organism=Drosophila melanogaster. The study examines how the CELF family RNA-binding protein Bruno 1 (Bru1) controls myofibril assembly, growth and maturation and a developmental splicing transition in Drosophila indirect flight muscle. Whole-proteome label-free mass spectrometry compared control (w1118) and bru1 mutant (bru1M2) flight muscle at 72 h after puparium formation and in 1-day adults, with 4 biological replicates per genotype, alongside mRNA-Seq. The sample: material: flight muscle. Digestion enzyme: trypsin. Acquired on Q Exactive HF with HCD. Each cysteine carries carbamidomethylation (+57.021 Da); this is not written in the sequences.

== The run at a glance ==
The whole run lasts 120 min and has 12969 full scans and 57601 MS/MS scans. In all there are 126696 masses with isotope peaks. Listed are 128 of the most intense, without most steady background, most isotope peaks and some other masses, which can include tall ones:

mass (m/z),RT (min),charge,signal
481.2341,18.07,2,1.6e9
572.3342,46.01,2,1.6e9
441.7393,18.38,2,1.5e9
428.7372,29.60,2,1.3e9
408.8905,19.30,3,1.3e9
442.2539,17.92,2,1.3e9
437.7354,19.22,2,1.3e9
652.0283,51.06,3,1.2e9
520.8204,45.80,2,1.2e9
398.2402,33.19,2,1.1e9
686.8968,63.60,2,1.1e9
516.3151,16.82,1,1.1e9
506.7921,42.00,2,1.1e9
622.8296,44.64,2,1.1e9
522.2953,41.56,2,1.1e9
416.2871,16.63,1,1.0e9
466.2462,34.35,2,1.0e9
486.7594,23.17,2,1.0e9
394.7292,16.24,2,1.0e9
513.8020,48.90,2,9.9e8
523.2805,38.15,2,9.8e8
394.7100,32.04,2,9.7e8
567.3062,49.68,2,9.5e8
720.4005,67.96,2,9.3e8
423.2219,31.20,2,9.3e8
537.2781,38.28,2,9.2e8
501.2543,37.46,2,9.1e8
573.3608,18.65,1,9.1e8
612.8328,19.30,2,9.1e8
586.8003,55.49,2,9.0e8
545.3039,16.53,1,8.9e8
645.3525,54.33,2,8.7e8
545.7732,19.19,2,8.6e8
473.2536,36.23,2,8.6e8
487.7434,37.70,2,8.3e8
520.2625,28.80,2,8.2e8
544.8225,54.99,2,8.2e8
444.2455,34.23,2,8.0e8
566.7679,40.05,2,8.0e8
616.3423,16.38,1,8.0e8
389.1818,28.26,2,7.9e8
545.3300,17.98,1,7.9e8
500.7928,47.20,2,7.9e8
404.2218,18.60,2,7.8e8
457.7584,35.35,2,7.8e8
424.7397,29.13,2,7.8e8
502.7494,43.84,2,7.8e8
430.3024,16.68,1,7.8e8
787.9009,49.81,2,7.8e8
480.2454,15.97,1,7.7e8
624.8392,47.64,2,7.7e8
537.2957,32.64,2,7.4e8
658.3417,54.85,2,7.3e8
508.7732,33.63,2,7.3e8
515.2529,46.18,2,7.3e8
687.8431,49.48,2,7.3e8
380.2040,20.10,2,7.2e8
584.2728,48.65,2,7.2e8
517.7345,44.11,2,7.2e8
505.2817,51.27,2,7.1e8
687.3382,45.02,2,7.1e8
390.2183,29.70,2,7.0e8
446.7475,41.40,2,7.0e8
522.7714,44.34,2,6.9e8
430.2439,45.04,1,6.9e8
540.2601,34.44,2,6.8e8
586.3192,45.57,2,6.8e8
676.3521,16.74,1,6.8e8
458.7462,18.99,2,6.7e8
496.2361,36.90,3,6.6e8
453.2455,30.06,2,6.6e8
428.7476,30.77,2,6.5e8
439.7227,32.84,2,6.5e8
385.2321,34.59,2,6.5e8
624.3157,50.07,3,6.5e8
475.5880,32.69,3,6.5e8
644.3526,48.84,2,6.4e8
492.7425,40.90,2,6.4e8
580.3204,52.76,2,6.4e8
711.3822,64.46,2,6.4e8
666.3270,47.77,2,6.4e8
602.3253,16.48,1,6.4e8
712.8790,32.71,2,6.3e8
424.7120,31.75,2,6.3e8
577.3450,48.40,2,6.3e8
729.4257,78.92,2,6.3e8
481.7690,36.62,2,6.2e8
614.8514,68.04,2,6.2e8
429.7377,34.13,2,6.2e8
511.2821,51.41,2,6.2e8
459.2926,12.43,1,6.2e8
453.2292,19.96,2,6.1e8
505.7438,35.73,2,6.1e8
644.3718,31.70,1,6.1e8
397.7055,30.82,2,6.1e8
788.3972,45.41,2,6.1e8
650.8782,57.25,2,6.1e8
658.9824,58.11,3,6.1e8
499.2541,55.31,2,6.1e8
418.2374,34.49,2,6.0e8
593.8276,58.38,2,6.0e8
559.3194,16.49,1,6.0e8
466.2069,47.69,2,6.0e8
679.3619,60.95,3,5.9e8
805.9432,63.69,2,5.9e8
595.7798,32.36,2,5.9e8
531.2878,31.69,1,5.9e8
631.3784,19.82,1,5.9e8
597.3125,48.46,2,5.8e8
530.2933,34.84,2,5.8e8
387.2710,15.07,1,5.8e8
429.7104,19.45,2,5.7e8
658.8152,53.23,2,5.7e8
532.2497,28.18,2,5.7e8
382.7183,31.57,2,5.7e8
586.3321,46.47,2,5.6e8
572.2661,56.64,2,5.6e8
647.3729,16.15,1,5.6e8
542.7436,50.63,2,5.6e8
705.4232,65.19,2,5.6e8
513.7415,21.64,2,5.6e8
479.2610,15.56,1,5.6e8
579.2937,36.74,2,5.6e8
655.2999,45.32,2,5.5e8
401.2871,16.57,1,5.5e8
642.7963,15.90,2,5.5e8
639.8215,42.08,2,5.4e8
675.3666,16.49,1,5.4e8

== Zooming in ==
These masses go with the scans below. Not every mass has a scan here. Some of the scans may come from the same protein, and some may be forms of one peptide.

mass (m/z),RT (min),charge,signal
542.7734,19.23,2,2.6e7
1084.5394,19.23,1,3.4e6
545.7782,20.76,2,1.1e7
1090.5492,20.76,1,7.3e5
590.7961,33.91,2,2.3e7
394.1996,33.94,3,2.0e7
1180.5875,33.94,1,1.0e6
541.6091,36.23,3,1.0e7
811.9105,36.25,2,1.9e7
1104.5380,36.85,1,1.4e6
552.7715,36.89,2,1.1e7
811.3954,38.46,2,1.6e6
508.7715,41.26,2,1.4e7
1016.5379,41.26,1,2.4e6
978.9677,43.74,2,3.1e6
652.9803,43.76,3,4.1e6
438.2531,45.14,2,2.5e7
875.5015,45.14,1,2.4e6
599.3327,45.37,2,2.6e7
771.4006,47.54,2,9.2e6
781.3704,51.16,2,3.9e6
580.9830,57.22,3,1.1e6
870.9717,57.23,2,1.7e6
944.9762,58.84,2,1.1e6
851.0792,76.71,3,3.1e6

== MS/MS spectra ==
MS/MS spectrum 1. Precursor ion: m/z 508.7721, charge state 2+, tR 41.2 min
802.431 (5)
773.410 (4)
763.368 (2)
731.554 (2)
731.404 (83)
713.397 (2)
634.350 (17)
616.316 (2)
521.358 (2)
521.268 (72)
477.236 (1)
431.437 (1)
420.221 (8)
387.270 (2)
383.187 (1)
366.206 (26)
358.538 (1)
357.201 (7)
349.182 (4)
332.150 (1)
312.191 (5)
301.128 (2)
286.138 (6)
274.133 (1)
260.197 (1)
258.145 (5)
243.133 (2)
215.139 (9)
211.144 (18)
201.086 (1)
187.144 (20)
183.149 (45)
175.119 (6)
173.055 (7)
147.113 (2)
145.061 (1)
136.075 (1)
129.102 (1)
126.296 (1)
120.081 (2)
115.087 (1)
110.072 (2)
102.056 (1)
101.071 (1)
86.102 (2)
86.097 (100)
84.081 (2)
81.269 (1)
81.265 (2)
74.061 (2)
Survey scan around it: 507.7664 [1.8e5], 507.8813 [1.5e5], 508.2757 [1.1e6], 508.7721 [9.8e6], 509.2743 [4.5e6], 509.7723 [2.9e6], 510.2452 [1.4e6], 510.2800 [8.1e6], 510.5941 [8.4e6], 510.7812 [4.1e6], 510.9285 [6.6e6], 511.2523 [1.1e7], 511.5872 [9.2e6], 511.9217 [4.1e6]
Interpreted peaks: 86.097: immonium L/I, 731.404: y7, 521.268: y5, 183.149: internal LP-CO, 366.206: y7²⁺, 187.144: internal IT-CO, 211.144: internal LP, 634.350: y6, 215.139: internal IT, 420.221: y4, 173.055: b2, 357.201: y7-H2O²⁺, 175.119: y1, 286.138: b3, 312.191: internal PIT, 258.145: a3, 349.182: y3, 713.397: y7-H2O, 74.061: immonium T, 145.061: a2
Peptide: DGLPITASSR
Est. probability: 99%

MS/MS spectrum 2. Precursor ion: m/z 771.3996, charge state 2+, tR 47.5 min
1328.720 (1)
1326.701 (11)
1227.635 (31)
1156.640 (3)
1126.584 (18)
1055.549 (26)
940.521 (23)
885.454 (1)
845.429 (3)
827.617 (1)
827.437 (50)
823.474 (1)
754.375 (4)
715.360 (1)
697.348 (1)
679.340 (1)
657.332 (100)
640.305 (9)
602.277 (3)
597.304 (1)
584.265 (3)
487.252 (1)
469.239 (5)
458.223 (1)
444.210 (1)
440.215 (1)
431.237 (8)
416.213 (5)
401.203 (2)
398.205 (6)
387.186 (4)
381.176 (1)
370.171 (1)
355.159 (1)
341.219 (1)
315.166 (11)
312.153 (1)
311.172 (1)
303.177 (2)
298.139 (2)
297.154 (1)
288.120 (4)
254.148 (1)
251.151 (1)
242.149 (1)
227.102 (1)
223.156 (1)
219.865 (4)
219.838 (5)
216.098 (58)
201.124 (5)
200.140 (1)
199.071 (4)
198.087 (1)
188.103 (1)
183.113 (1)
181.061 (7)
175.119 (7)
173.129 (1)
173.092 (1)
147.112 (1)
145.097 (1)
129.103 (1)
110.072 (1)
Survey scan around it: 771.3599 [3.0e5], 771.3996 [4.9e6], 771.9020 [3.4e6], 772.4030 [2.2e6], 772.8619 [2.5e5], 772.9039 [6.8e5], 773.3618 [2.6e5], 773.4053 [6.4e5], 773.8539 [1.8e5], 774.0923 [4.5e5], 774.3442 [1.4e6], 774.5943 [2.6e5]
Interpreted peaks: 657.332: y5, 216.098: b2, 827.437: y7, 1227.635: y11, 1055.549: y9, 940.521: y8, 1126.584: y10, 315.166: b3, 1326.701: y12, 640.305: y5-NH3, 431.237: y3, 175.119: y1, 398.205: b4-H2O, 201.124: internal VT, 416.213: b4, 469.239: b5-H2O, 288.120: internal TAD, 754.375: b8-H2O, 199.071: b2-NH3, 387.186: internal VTAD, 584.265: b6-H2O, 602.277: b6, 401.203: internal TADL, 303.177: y2, 298.139: b3-NH3, 173.092: internal TA, 145.097: internal TA-CO, 487.252: b5, 227.102: internal PE, 183.113: internal VT-H2O, 188.103: a2, 297.154: b3-H2O, 697.348: b7-H2O, 355.159: internal PEQ, 715.360: b7, 173.129: internal VT-CO, 198.087: b2-H2O
Peptide: SQVTADLGIPEQQR
Est. probability: 99%

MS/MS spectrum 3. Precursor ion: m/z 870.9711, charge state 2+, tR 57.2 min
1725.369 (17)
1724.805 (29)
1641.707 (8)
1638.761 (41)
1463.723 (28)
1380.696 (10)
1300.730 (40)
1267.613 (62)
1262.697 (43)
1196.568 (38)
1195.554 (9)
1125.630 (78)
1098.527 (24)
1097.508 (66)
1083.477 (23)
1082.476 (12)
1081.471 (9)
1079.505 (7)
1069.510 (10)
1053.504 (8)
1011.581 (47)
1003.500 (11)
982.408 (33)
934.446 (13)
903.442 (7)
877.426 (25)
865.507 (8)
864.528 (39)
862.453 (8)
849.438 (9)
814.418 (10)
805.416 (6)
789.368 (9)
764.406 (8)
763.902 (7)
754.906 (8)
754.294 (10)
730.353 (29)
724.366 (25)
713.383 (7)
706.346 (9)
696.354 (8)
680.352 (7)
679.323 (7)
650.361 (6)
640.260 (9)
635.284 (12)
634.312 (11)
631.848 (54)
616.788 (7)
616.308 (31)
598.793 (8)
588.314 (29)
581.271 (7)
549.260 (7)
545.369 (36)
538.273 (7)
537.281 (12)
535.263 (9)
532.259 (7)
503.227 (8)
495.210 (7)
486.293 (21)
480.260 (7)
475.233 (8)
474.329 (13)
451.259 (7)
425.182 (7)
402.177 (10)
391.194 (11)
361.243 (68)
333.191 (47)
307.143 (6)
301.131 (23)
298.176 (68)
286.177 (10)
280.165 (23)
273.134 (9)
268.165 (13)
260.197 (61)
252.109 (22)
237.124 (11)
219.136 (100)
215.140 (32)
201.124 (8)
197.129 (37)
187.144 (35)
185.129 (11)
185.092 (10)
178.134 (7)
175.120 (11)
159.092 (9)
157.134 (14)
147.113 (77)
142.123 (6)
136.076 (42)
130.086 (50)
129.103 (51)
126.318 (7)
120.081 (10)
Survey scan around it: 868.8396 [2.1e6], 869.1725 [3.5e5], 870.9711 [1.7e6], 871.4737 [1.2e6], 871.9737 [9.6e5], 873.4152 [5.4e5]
Interpreted peaks: 1125.630: y10, 147.113: y1, 361.243: y3, 298.176: b3-H2O, 1097.508: b9, 1267.613: b11, 260.197: y2, 631.848: y11²⁺, 129.103: y1-H2O, 130.086: y1-NH3, 1011.581: y9, 1262.697: y11, 136.076: immonium Y, 864.528: y8, 1196.568: b10, 197.129: b2-H2O, 545.369: y5, 187.144: a2, 215.140: b2, 616.308: b5, 730.353: b6, 588.314: a5, 1463.723: b13-H2O, 877.426: b7, 301.131: internal YH, 252.109: internal HN, 157.134: internal AL-CO, 934.446: b8, 268.165: internal ALT-H2O, 474.329: y4, 634.312: b11²⁺, 185.129: internal AL, 402.177: internal TYH, 120.081: immonium F, 1069.510: a9, 1380.696: b12, 286.177: internal ALT, 814.418: y14²⁺, 273.134: internal YH-CO, 598.793: b10²⁺, 503.227: internal TTYH, 754.906: y13-H2O²⁺, 764.406: y13²⁺ M+1, 862.453: p-NH3²⁺, 1079.505: b9-H2O, 763.902: y13²⁺, 549.260: b9²⁺, 713.383: y12²⁺, 805.416: y14-H2O²⁺
Peptide: ITTYHNFGYVALTIK
Est. probability: 99%

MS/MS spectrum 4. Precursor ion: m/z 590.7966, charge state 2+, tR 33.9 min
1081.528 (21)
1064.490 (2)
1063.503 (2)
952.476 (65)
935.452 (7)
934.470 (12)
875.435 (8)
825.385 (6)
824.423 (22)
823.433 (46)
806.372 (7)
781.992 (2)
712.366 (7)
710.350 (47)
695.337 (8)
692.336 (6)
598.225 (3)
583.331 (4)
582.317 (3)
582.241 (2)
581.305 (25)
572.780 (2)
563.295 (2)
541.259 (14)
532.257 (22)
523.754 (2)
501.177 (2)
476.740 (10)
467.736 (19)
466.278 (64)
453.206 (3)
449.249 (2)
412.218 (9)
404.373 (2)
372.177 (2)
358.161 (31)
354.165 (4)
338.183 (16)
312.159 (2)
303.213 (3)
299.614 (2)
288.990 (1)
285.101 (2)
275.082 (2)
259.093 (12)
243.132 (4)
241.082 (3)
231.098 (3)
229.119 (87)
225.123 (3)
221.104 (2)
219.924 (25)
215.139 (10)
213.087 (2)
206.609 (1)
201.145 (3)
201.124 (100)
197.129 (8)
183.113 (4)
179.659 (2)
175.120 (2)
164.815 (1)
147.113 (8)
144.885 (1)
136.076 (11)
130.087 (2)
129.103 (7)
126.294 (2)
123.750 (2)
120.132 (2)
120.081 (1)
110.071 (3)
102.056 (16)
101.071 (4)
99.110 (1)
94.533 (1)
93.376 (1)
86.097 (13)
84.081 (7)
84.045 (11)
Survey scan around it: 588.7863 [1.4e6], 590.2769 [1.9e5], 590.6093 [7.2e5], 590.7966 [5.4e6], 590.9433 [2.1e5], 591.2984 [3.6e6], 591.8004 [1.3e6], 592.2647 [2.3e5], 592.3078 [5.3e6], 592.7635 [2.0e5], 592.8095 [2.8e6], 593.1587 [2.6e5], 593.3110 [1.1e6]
Interpreted peaks: 201.124: a2, 229.119: b2, 952.476: y7, 466.278: y3, 710.350: y5, 823.433: y6, 358.161: b3, 581.305: y4, 532.257: y8-H2O²⁺, 467.736: y7-H2O²⁺, 102.056: immonium E, 541.259: y8²⁺, 86.097: immonium L/I, 934.470: y7-H2O, 259.093: internal EE, 136.076: immonium Y, 84.045: immonium E-H2O, 476.740: y7²⁺, 215.139: internal EL-CO, 412.218: y6²⁺, 147.113: y1, 935.452: y7-NH3, 129.103: y1-H2O, 84.081: immonium K-NH3, 692.336: y5-H2O, 243.132: internal EL, 354.165: internal EEL-H2O, 231.098: internal EE-CO, 241.082: internal EE-H2O, 303.213: y2, 225.123: internal EL-H2O, 130.087: y1-NH3, 372.177: internal EEL, 1064.490: y8-NH3, 563.295: y4-H2O, 1063.503: y8-H2O, 449.249: y3-NH3
Peptide: VEELEDYRK
Est. probability: 99%

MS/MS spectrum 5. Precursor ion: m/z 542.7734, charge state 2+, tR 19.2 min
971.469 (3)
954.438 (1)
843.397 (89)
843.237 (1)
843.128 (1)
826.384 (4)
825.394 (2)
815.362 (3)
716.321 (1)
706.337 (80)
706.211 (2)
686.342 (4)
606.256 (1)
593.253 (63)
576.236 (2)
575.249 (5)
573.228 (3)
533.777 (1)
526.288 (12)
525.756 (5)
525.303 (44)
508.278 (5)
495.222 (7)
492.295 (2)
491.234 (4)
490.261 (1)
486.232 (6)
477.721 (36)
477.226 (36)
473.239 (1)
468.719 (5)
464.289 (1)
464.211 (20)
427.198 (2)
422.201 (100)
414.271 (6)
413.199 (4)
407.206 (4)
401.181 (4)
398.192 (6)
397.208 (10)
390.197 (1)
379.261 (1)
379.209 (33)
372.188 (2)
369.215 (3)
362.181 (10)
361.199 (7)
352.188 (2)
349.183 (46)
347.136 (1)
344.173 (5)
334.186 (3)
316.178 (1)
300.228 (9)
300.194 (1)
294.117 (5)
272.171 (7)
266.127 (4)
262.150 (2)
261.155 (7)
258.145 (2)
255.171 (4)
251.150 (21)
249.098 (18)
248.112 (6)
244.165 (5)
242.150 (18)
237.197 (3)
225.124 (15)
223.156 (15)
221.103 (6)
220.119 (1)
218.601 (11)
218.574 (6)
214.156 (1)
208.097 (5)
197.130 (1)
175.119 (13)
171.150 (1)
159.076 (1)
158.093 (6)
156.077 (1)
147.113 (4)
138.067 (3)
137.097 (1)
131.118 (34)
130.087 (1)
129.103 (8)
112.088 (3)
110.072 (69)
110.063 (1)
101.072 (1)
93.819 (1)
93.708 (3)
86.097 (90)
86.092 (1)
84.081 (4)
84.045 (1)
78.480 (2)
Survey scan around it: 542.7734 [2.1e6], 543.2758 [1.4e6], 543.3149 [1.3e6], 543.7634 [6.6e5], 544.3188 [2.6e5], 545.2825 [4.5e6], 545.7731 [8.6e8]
Interpreted peaks: 422.201: y7²⁺, 86.097: immonium L/I, 843.397: y7, 706.337: y6, 110.072: immonium H, 593.253: y5, 349.183: y3, 477.721: y8-NH3²⁺, 477.226: y8-H2O²⁺, 379.209: b3, 251.150: internal HL, 464.211: y4, 242.150: b2, 225.124: b2-NH3, 223.156: internal HL-CO, 175.119: y1, 362.181: b3-NH3, 495.222: internal HLED, 361.199: b3-H2O, 486.232: y8²⁺, 158.093: y1-NH3, 413.199: y7-H2O²⁺, 266.127: internal QH, 112.088: immonium R-NH3, 492.295: b4, 262.150: y2, 825.394: y7-H2O, 84.045: immonium E-H2O, 214.156: a2, 101.072: immonium Q
Peptide: IQHLEDSSR
Est. probability: 99%

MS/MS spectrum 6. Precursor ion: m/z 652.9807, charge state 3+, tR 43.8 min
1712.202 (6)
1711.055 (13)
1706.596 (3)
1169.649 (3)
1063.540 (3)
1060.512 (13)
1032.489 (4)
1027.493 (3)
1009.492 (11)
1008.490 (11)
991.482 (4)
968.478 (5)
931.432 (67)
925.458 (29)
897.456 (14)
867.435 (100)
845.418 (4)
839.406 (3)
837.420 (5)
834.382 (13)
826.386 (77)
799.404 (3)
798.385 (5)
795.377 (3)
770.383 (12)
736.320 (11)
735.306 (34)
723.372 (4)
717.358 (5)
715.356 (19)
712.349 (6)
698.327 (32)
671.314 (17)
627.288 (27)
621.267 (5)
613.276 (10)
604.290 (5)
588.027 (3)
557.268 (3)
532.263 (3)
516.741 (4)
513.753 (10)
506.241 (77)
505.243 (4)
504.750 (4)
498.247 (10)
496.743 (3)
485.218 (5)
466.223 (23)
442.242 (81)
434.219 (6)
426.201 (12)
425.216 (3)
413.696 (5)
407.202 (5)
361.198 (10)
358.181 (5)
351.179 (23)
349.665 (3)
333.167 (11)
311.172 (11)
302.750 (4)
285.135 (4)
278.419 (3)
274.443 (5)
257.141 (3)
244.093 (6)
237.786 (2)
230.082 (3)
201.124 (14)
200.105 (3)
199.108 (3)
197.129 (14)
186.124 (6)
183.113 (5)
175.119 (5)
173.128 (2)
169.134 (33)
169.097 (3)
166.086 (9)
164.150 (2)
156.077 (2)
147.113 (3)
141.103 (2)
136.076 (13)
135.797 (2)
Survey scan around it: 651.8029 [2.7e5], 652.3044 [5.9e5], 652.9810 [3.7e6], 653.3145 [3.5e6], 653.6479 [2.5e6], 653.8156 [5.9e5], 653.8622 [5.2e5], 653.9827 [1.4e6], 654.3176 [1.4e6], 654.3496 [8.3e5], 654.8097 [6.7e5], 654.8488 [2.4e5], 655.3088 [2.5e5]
Interpreted peaks: 867.435: y8-CH4SO, 442.242: y4-CH4SO, 826.386: b7, 506.241: y4, 931.432: y8, 735.306: y6, 169.134: internal PV-CO, 698.327: b6, 925.458: b8, 627.288: b5, 351.179: b3, 466.223: y8²⁺, 671.314: y6-CH4SO, 897.456: a8, 197.129: internal PV, 201.124: internal VT, 834.382: y7, 426.201: internal PVND, 770.383: y7-CH4SO, 1009.492: b9-NH3, 1008.490: b9-H2O, 311.172: internal PVN, 333.167: b3-H2O, 498.247: b4, 513.753: b9²⁺, 186.124: a2, 434.219: y8-CH4SO²⁺, 621.267: y5, 183.113: internal VT-H2O, 175.119: y1, 717.358: b13-H2O²⁺, 413.696: b7²⁺, 968.478: y9-CH4SO, 485.218: internal HFEA, 516.741: y9²⁺, 504.750: b9-H2O²⁺, 285.135: internal HF, 1032.489: y9, 505.243: b9-NH3²⁺, 200.105: internal AQ, 557.268: y10-H2O²⁺, 349.665: b6²⁺, 199.108: internal TP, 257.141: internal HF-CO, 795.377: y14-NH3²⁺, 173.128: internal VT-CO
Peptide: NVHFEAQVTPVNDPSM(ox)R
Est. probability: 99%

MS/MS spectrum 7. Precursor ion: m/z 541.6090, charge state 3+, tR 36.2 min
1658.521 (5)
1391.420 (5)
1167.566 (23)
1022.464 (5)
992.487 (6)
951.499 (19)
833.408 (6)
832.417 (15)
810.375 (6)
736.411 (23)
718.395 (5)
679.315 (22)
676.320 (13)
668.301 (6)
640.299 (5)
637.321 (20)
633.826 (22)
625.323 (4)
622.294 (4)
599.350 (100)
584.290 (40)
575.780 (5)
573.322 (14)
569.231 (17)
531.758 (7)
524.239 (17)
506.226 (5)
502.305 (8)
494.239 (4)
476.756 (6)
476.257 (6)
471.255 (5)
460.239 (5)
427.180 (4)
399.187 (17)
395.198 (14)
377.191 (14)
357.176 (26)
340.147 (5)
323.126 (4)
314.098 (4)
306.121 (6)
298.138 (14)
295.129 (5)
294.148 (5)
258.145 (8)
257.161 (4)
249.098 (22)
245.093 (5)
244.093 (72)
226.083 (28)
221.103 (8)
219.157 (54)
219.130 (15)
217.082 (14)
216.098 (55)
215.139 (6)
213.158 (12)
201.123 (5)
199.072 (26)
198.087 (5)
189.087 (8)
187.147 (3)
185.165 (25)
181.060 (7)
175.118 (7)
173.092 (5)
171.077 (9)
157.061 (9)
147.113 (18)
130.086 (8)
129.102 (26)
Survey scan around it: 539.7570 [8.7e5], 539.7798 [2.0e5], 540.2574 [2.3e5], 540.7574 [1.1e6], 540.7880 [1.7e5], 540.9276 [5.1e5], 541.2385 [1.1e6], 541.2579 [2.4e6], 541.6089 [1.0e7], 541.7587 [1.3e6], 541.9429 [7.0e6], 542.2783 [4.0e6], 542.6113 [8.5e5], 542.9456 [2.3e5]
Interpreted peaks: 599.350: y6, 244.093: b2, 216.098: a2, 584.290: y11²⁺, 226.083: b2-H2O, 357.176: b3, 129.102: y1-H2O, 199.072: internal SE-H2O, 185.165: internal IV-CO, 1167.566: y11, 736.411: y7, 633.826: y12²⁺, 951.499: y9, 147.113: y1, 217.082: internal SE, 213.158: internal IV, 502.305: y5, 189.087: internal SE-CO, 258.145: y2-NH3, 130.086: y1-NH3, 476.756: y9²⁺ M+1, 476.257: y9²⁺, 340.147: b3-NH3, 575.780: y11-NH3²⁺, 257.161: y2-H2O
Peptide: NEIVSESQHPGGLQK
Est. probability: 99%

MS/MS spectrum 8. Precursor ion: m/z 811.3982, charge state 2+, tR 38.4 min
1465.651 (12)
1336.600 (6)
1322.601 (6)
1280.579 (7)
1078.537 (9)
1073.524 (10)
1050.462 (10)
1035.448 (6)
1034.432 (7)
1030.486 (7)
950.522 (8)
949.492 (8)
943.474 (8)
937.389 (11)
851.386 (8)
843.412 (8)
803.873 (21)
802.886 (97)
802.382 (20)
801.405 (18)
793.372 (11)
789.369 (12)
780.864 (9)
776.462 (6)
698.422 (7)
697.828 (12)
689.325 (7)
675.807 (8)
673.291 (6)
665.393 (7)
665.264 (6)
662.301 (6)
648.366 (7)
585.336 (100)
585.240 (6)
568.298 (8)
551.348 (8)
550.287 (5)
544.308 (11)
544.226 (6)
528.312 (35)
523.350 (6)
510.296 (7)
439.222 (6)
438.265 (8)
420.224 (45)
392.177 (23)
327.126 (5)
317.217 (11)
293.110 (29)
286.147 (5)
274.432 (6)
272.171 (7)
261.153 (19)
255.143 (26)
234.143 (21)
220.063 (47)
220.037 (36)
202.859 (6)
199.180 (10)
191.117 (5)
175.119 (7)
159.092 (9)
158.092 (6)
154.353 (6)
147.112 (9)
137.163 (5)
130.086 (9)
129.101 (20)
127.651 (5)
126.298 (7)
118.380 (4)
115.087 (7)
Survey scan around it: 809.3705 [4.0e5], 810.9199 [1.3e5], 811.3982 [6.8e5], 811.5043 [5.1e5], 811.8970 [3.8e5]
Interpreted peaks: 802.886: p-NH3²⁺, 255.143: y2-NH3, 802.382: p-H2O²⁺, 1465.651: y12, 937.389: b7, 1050.462: b8, 1078.537: y9, 949.492: y8, 675.807: b11²⁺, 272.171: y2, 175.119: y1, 673.291: b5, 1336.600: y11, 544.226: b4, 158.092: y1-NH3, 286.147: b2
Peptide: REEEETYITQAPR
Est. probability: 99%

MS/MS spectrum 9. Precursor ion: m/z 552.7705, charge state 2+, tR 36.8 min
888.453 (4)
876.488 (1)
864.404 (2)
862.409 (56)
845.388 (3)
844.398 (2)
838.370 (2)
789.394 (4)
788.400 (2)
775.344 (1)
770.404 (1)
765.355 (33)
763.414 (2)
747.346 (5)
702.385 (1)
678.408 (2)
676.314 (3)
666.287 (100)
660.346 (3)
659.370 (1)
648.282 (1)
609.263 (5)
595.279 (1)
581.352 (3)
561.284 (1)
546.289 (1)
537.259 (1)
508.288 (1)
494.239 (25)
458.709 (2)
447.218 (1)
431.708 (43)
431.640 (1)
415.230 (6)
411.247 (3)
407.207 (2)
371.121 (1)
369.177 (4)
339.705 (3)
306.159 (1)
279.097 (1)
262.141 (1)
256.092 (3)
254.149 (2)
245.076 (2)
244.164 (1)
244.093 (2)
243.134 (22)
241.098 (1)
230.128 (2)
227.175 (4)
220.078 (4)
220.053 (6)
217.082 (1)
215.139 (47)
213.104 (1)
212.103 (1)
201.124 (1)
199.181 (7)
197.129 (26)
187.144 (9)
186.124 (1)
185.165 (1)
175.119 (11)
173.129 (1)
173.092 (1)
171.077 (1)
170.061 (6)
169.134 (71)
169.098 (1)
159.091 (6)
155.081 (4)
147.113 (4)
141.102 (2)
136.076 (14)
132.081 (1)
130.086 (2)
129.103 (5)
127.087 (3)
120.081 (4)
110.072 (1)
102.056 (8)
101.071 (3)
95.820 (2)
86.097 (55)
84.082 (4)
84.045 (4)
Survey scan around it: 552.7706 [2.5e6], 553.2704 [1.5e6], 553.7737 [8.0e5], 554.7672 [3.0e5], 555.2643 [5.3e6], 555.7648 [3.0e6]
Interpreted peaks: 666.287: y6, 169.134: internal PV-CO, 862.409: y8, 86.097: immonium L/I, 215.139: a2, 431.708: y8²⁺, 765.355: y7, 197.129: internal PV, 494.239: y4, 243.134: b2, 175.119: y1, 102.056: immonium E, 609.263: y5, 747.346: y7-H2O, 84.045: immonium E-H2O, 369.177: internal PVGD, 845.388: y8-NH3, 407.207: y3, 844.398: y8-H2O, 254.149: internal PVG, 306.159: y2, 648.282: y6-H2O
Peptide: LEPVGDSTMR
Est. probability: 99%

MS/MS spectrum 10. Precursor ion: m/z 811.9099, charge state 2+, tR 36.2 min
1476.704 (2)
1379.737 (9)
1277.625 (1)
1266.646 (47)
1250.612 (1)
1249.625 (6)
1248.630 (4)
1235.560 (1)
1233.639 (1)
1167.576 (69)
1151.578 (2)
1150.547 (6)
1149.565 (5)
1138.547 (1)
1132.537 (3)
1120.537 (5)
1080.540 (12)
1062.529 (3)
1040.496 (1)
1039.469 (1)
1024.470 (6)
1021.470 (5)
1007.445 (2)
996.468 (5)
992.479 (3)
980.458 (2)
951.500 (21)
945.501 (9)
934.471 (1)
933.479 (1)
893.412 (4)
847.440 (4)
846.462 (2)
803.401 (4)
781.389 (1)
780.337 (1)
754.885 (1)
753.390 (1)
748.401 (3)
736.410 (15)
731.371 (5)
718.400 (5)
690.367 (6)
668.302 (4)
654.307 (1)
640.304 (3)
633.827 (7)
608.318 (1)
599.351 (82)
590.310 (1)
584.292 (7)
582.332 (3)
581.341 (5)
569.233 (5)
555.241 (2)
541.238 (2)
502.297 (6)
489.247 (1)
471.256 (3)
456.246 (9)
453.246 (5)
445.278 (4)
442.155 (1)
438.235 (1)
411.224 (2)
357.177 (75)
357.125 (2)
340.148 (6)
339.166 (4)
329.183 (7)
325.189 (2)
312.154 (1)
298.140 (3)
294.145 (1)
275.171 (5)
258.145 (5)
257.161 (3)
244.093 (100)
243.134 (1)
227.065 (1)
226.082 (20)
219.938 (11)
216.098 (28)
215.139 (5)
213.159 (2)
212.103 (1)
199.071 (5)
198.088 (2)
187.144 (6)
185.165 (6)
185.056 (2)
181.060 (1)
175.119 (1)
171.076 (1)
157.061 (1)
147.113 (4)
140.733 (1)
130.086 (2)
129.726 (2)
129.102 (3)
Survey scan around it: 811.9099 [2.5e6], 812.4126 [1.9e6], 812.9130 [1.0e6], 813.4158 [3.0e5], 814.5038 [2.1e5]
The same neutral mass as scan 7, in a different charge state and at about the same time. The peaks in common include that scan's y1, y5, y6, y7, y9, y11, y11²⁺ and y12²⁺.
Interpreted peaks: 244.093: b2, 599.351: y6, 357.177: b3, 1167.576: y11, 1266.646: y12, 216.098: a2, 951.500: y9, 226.082: b2-H2O, 736.410: y7, 1080.540: y10, 456.246: b4, 1379.737: y13, 584.292: y11²⁺, 329.183: a3, 633.827: y12²⁺, 1024.470: b9, 1150.547: y11-NH3, 185.165: internal IV-CO, 690.367: y13²⁺, 340.148: b3-NH3, 1249.625: y12-NH3, 502.297: y5, 275.171: y2, 1149.565: y11-H2O, 258.145: y2-NH3, 215.139: internal EI-CO, 453.246: internal PGGLQ, 996.468: a9, 847.440: y8-NH3, 1248.630: y12-H2O, 339.166: b3-H2O, 147.113: y1, 803.401: p-NH3²⁺, 445.278: y4, 129.102: y1-H2O, 257.161: y2-H2O, 1062.529: y10-H2O, 130.086: y1-NH3, 1476.704: b14, 213.159: internal IV, 325.189: internal PGGL, 1007.445: b9-NH3, 754.885: y14²⁺, 654.307: b6-H2O, 934.471: y9-NH3, 1235.560: b12, 243.134: internal EI, 212.103: internal PGG, 227.065: b2-NH3, 438.235: b4-H2O
Peptide: NEIVSESQHPGGLQK
Est. probability: 99%

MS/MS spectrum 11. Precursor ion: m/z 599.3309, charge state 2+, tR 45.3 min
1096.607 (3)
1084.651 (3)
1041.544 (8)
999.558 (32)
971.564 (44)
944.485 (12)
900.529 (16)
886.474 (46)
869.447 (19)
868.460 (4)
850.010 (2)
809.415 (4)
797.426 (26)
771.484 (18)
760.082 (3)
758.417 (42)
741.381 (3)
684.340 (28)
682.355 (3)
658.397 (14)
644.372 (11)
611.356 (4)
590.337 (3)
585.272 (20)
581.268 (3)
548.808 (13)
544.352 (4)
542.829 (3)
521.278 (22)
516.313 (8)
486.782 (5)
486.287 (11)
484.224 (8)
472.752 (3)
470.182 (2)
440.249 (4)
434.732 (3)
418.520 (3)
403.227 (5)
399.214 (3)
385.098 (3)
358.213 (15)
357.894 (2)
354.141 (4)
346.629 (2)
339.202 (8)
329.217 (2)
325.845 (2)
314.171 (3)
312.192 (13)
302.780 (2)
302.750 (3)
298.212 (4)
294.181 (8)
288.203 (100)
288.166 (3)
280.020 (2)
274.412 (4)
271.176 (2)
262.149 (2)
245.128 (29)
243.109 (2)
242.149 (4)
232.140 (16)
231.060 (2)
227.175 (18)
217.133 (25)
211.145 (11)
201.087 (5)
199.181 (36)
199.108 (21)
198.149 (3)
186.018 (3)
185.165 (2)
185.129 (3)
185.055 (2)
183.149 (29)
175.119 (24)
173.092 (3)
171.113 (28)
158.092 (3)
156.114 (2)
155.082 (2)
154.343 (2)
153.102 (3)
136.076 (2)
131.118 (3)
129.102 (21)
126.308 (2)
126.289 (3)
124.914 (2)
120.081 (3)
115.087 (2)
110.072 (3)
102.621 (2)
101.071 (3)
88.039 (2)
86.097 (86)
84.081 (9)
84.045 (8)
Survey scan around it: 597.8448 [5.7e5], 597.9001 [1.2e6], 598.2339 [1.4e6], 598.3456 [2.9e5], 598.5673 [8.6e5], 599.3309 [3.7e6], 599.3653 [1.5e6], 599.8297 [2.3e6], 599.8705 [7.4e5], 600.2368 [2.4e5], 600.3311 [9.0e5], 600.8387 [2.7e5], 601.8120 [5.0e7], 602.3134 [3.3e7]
Interpreted peaks: 288.203: y2, 86.097: immonium L/I, 886.474: y7, 758.417: y6, 999.558: y8, 183.149: internal PI-CO, 171.113: a2, 175.119: y1, 199.108: b2, 869.447: y7-NH3, 312.192: b3, 548.808: y9²⁺, 644.372: y5, 211.145: internal PI, 516.313: y4, 339.202: internal PIQ, 84.045: immonium Q-NH3, 294.181: b3-H2O, 403.227: y3, 242.149: internal IQ, 440.249: b4, 868.460: y7-H2O, 1096.607: y9, 682.355: b6, 434.732: y7-H2O²⁺, 101.071: immonium Q, 158.092: y1-NH3, 271.176: y2-NH3, 243.109: internal QN, 88.039: immonium D
Peptide: TPIQNQLDLR
Est. probability: 99%
Probably co-isolated: GVPFLVTHDGR/2 at m/z 599.32, with 232.140: y2, 484.224: y4, 585.272: y5, 684.340: y6, 797.426: y7, 1041.544: y9

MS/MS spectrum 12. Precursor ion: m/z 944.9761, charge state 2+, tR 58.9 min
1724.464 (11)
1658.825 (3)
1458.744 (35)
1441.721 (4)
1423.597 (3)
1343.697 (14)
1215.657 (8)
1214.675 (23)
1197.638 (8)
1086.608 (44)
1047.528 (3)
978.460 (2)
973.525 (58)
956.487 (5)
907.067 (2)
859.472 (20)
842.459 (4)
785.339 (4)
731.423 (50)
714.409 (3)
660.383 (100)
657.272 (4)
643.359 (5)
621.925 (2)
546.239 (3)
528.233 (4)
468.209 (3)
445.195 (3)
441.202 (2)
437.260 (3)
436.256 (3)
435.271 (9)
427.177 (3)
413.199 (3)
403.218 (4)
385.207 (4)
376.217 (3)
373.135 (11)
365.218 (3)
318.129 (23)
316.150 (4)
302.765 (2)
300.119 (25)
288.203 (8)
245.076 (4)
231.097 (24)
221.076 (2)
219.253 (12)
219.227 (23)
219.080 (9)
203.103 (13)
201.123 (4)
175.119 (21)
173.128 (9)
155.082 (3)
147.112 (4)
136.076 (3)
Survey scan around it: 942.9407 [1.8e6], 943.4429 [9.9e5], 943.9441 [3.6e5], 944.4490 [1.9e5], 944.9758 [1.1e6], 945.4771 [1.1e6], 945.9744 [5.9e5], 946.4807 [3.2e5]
Interpreted peaks: 660.383: y5, 973.525: y8, 731.423: y6, 1086.608: y9, 1458.744: y12, 300.119: b3-H2O, 231.097: b2, 1214.675: y10, 318.129: b3, 175.119: y1, 859.472: y7, 1343.697: y11, 203.103: a2, 373.135: internal DEQ, 173.128: internal SI-CO, 435.271: y3, 288.203: y2, 1197.638: y10-NH3, 643.359: y5-NH3, 956.487: y8-NH3, 201.123: internal SI, 528.233: b5-H2O, 245.076: internal DE, 657.272: b6-H2O, 1441.721: y12-NH3, 785.339: b7-H2O, 316.150: internal SID, 842.459: y7-NH3, 413.199: b4-H2O, 546.239: b5, 445.195: internal ESID, 1658.825: y14
Peptide: TESIDEQLNQAPQFIR
Est. probability: 99%

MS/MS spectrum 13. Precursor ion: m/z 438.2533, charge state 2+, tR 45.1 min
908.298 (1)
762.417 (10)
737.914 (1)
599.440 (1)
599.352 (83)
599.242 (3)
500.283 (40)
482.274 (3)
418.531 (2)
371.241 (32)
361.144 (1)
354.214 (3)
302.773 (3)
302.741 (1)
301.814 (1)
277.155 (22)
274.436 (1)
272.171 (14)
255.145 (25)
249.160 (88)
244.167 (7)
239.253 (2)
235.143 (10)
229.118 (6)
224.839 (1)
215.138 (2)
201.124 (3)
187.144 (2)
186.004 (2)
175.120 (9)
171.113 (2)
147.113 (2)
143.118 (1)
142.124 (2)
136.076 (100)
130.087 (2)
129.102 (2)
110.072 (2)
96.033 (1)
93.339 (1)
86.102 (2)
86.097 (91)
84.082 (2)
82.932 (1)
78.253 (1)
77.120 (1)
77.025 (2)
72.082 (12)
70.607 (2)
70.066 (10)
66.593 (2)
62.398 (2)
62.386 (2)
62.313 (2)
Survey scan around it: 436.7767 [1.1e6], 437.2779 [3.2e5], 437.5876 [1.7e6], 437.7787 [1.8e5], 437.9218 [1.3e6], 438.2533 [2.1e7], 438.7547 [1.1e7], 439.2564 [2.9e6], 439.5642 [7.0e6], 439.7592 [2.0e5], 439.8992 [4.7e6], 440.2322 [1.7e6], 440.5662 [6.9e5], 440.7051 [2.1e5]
Interpreted peaks: 136.076: immonium Y, 86.097: immonium L/I, 249.160: a2, 599.352: y5, 500.283: y4, 371.241: y3, 255.145: y2-NH3, 277.155: b2, 272.171: y2, 72.082: immonium V, 762.417: y6, 70.066: immonium P, 175.120: y1, 229.118: internal VE, 482.274: y4-H2O, 201.124: internal VE-CO, 354.214: y3-NH3
Peptide: LYVEVPR
Est. probability: 99%

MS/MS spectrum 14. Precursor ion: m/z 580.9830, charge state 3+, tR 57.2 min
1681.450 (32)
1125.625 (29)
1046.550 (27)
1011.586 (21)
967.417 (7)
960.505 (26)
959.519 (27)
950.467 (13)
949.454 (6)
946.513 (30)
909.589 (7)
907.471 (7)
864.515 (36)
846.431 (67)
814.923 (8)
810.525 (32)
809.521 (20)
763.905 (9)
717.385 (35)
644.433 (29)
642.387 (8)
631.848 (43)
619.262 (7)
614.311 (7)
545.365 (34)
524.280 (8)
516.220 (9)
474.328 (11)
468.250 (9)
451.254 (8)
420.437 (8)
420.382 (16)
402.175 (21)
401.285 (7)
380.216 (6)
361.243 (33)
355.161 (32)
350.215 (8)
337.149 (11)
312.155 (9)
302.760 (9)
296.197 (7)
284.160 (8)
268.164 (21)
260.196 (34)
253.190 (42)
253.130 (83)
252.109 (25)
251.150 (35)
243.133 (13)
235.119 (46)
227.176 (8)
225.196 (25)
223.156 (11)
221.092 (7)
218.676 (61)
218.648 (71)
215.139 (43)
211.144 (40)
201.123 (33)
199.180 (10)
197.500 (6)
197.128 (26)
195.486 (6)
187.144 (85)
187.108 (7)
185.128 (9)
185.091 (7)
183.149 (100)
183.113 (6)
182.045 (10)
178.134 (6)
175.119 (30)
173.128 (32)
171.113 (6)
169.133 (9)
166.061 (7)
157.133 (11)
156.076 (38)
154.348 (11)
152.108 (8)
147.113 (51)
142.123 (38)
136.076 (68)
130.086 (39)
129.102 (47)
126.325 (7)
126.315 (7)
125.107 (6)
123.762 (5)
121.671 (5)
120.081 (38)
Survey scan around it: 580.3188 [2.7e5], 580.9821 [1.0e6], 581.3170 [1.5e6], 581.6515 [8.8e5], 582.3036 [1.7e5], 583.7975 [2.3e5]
Same neutral mass as scan 3, in a different charge state and at about the same time. Recurring here: that scan's y3, y4, y5, y8, y9, y10, y11²⁺ and y13²⁺.
Interpreted peaks: 187.144: a2, 136.076: immonium Y, 147.113: y1, 129.102: y1-H2O, 215.139: b2, 631.848: y11²⁺, 130.086: y1-NH3, 120.081: immonium F, 864.515: y8, 545.365: y5, 260.196: y2, 361.243: y3, 1125.625: y10, 644.433: y6, 197.128: b2-H2O, 402.175: internal TYH, 1011.586: y9, 474.328: y4, 763.905: y13²⁺, 516.220: internal TYHN
Peptide: ITTYHNFGYVALTIK
Est. probability: 99%
Probably co-isolated: LSIENSDLLR/2 at m/z 580.32, with 175.119: y1, 201.123: b2, 401.285: y3, 717.385: y6, 846.431: y7, 959.519: y8, 1046.550: y9

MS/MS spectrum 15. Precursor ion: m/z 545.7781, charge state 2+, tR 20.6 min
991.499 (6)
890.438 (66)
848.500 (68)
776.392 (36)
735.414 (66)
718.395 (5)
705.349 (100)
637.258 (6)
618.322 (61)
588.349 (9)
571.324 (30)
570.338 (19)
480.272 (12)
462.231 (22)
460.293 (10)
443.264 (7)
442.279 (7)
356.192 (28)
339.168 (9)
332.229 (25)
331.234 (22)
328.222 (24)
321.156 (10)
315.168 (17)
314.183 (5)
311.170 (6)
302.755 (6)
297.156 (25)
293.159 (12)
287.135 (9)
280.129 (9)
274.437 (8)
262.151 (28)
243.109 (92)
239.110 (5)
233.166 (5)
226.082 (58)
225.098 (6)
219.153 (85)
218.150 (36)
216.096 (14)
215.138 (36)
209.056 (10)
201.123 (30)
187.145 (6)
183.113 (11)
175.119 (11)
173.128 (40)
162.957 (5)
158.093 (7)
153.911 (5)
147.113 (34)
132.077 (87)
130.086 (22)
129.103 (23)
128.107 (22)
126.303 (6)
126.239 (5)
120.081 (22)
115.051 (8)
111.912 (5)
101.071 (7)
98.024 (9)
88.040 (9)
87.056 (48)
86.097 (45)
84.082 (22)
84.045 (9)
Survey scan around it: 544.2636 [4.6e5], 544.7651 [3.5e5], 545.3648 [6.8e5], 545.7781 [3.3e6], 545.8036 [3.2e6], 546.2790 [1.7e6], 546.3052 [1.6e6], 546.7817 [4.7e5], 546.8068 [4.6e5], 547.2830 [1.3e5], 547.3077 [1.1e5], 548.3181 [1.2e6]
Interpreted peaks: 705.349: y7, 890.438: y9, 618.322: y6, 87.056: immonium N, 173.128: a2, 776.392: y8, 201.123: b2, 262.151: y2, 297.156: b3-H2O, 462.231: y4, 315.168: b3, 216.096: internal ASG, 175.119: y1, 183.113: b2-H2O, 84.045: immonium E-H2O, 287.135: internal TNA, 158.093: y1-NH3, 991.499: y10
Peptide: VTNASGVAESR
Est. probability: 99%

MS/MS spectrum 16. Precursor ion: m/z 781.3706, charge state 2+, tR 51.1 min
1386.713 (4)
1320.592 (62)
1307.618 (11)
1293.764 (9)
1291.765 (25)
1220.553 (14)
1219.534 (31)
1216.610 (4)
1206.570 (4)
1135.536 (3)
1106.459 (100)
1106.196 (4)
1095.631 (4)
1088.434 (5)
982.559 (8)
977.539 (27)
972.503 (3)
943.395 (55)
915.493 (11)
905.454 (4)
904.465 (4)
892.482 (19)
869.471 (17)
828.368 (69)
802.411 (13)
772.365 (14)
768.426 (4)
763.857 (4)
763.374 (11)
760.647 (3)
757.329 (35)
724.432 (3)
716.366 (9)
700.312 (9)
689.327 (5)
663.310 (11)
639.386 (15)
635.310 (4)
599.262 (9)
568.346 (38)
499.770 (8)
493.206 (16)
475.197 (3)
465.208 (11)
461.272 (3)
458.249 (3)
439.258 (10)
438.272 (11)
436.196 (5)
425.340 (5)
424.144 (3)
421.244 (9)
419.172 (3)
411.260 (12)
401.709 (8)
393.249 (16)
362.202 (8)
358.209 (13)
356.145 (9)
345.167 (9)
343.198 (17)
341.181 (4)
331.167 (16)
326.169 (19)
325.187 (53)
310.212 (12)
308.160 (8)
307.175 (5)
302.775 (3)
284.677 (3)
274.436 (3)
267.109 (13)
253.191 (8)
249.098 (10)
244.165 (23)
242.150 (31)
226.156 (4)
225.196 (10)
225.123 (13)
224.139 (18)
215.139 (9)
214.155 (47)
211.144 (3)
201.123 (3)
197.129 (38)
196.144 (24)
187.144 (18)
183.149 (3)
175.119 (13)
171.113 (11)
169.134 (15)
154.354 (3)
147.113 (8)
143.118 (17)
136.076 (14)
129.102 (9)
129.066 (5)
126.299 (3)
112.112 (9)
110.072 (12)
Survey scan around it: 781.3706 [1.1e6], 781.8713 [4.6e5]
Interpreted peaks: 1106.459: y9, 828.368: y7, 1320.592: y11, 943.395: y8, 325.187: b3-H2O, 214.155: a2, 197.129: internal LT-H2O, 757.329: y6, 1219.534: y10, 242.150: b2, 326.169: b3-NH3, 224.139: b2-H2O, 187.144: internal LT-CO, 343.198: b3, 136.076: immonium Y, 772.365: p-H2O²⁺, 225.123: b2-NH3, 175.119: y1, 438.272: b4-H2O, 439.258: b4-NH3, 599.262: y4, 215.139: internal LT, 700.312: y5, 716.366: b6-H2O, 129.066: internal AG, 436.196: y3, 419.172: y3-NH3
Peptide: QLTIYDAGTYTCR
Est. probability: 99%

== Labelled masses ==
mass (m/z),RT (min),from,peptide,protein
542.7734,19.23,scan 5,IQHLEDSSR,sls
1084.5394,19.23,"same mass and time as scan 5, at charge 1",IQHLEDSSR,sls
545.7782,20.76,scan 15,VTNASGVAESR,sls
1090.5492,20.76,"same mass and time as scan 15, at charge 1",VTNASGVAESR,sls
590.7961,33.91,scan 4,VEELEDYRK,sls
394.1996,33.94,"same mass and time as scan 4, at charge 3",VEELEDYRK,sls
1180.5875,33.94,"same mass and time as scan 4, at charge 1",VEELEDYRK,sls
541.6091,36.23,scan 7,NEIVSESQHPGGLQK,sls
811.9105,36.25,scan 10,NEIVSESQHPGGLQK,sls
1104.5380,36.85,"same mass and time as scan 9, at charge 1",LEPVGDSTMR,sls
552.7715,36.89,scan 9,LEPVGDSTMR,sls
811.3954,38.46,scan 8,REEEETYITQAPR,sls
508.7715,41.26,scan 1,DGLPITASSR,sls
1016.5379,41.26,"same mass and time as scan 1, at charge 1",DGLPITASSR,sls
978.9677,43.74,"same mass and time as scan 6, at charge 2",NVHFEAQVTPVNDPSM(ox)R,sls
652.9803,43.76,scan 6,NVHFEAQVTPVNDPSM(ox)R,sls
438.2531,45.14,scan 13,LYVEVPR,sls
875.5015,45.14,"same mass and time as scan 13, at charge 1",LYVEVPR,sls
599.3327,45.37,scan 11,TPIQNQLDLR,sls
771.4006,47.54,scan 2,SQVTADLGIPEQQR,sls
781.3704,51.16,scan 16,QLTIYDAGTYTCR,sls
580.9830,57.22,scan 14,ITTYHNFGYVALTIK,sls
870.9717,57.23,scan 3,ITTYHNFGYVALTIK,sls
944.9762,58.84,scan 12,TESIDEQLNQAPQFIR,sls
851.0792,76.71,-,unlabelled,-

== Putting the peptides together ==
- Scans 1, 2, 3, 4, 5, 6, 7, 8, 9, 10, 11, 12, 13, 14, 15 and 16: 14 peptides of Titin (sls, Q9I7U4). These scans cover residues 558-564, 694-704, 740-755, 768-784, 790-799, 847-860, 865-873, 894-903, 914-923, 939-966, 986-1009 and 1013-1025 of its 18141 residues.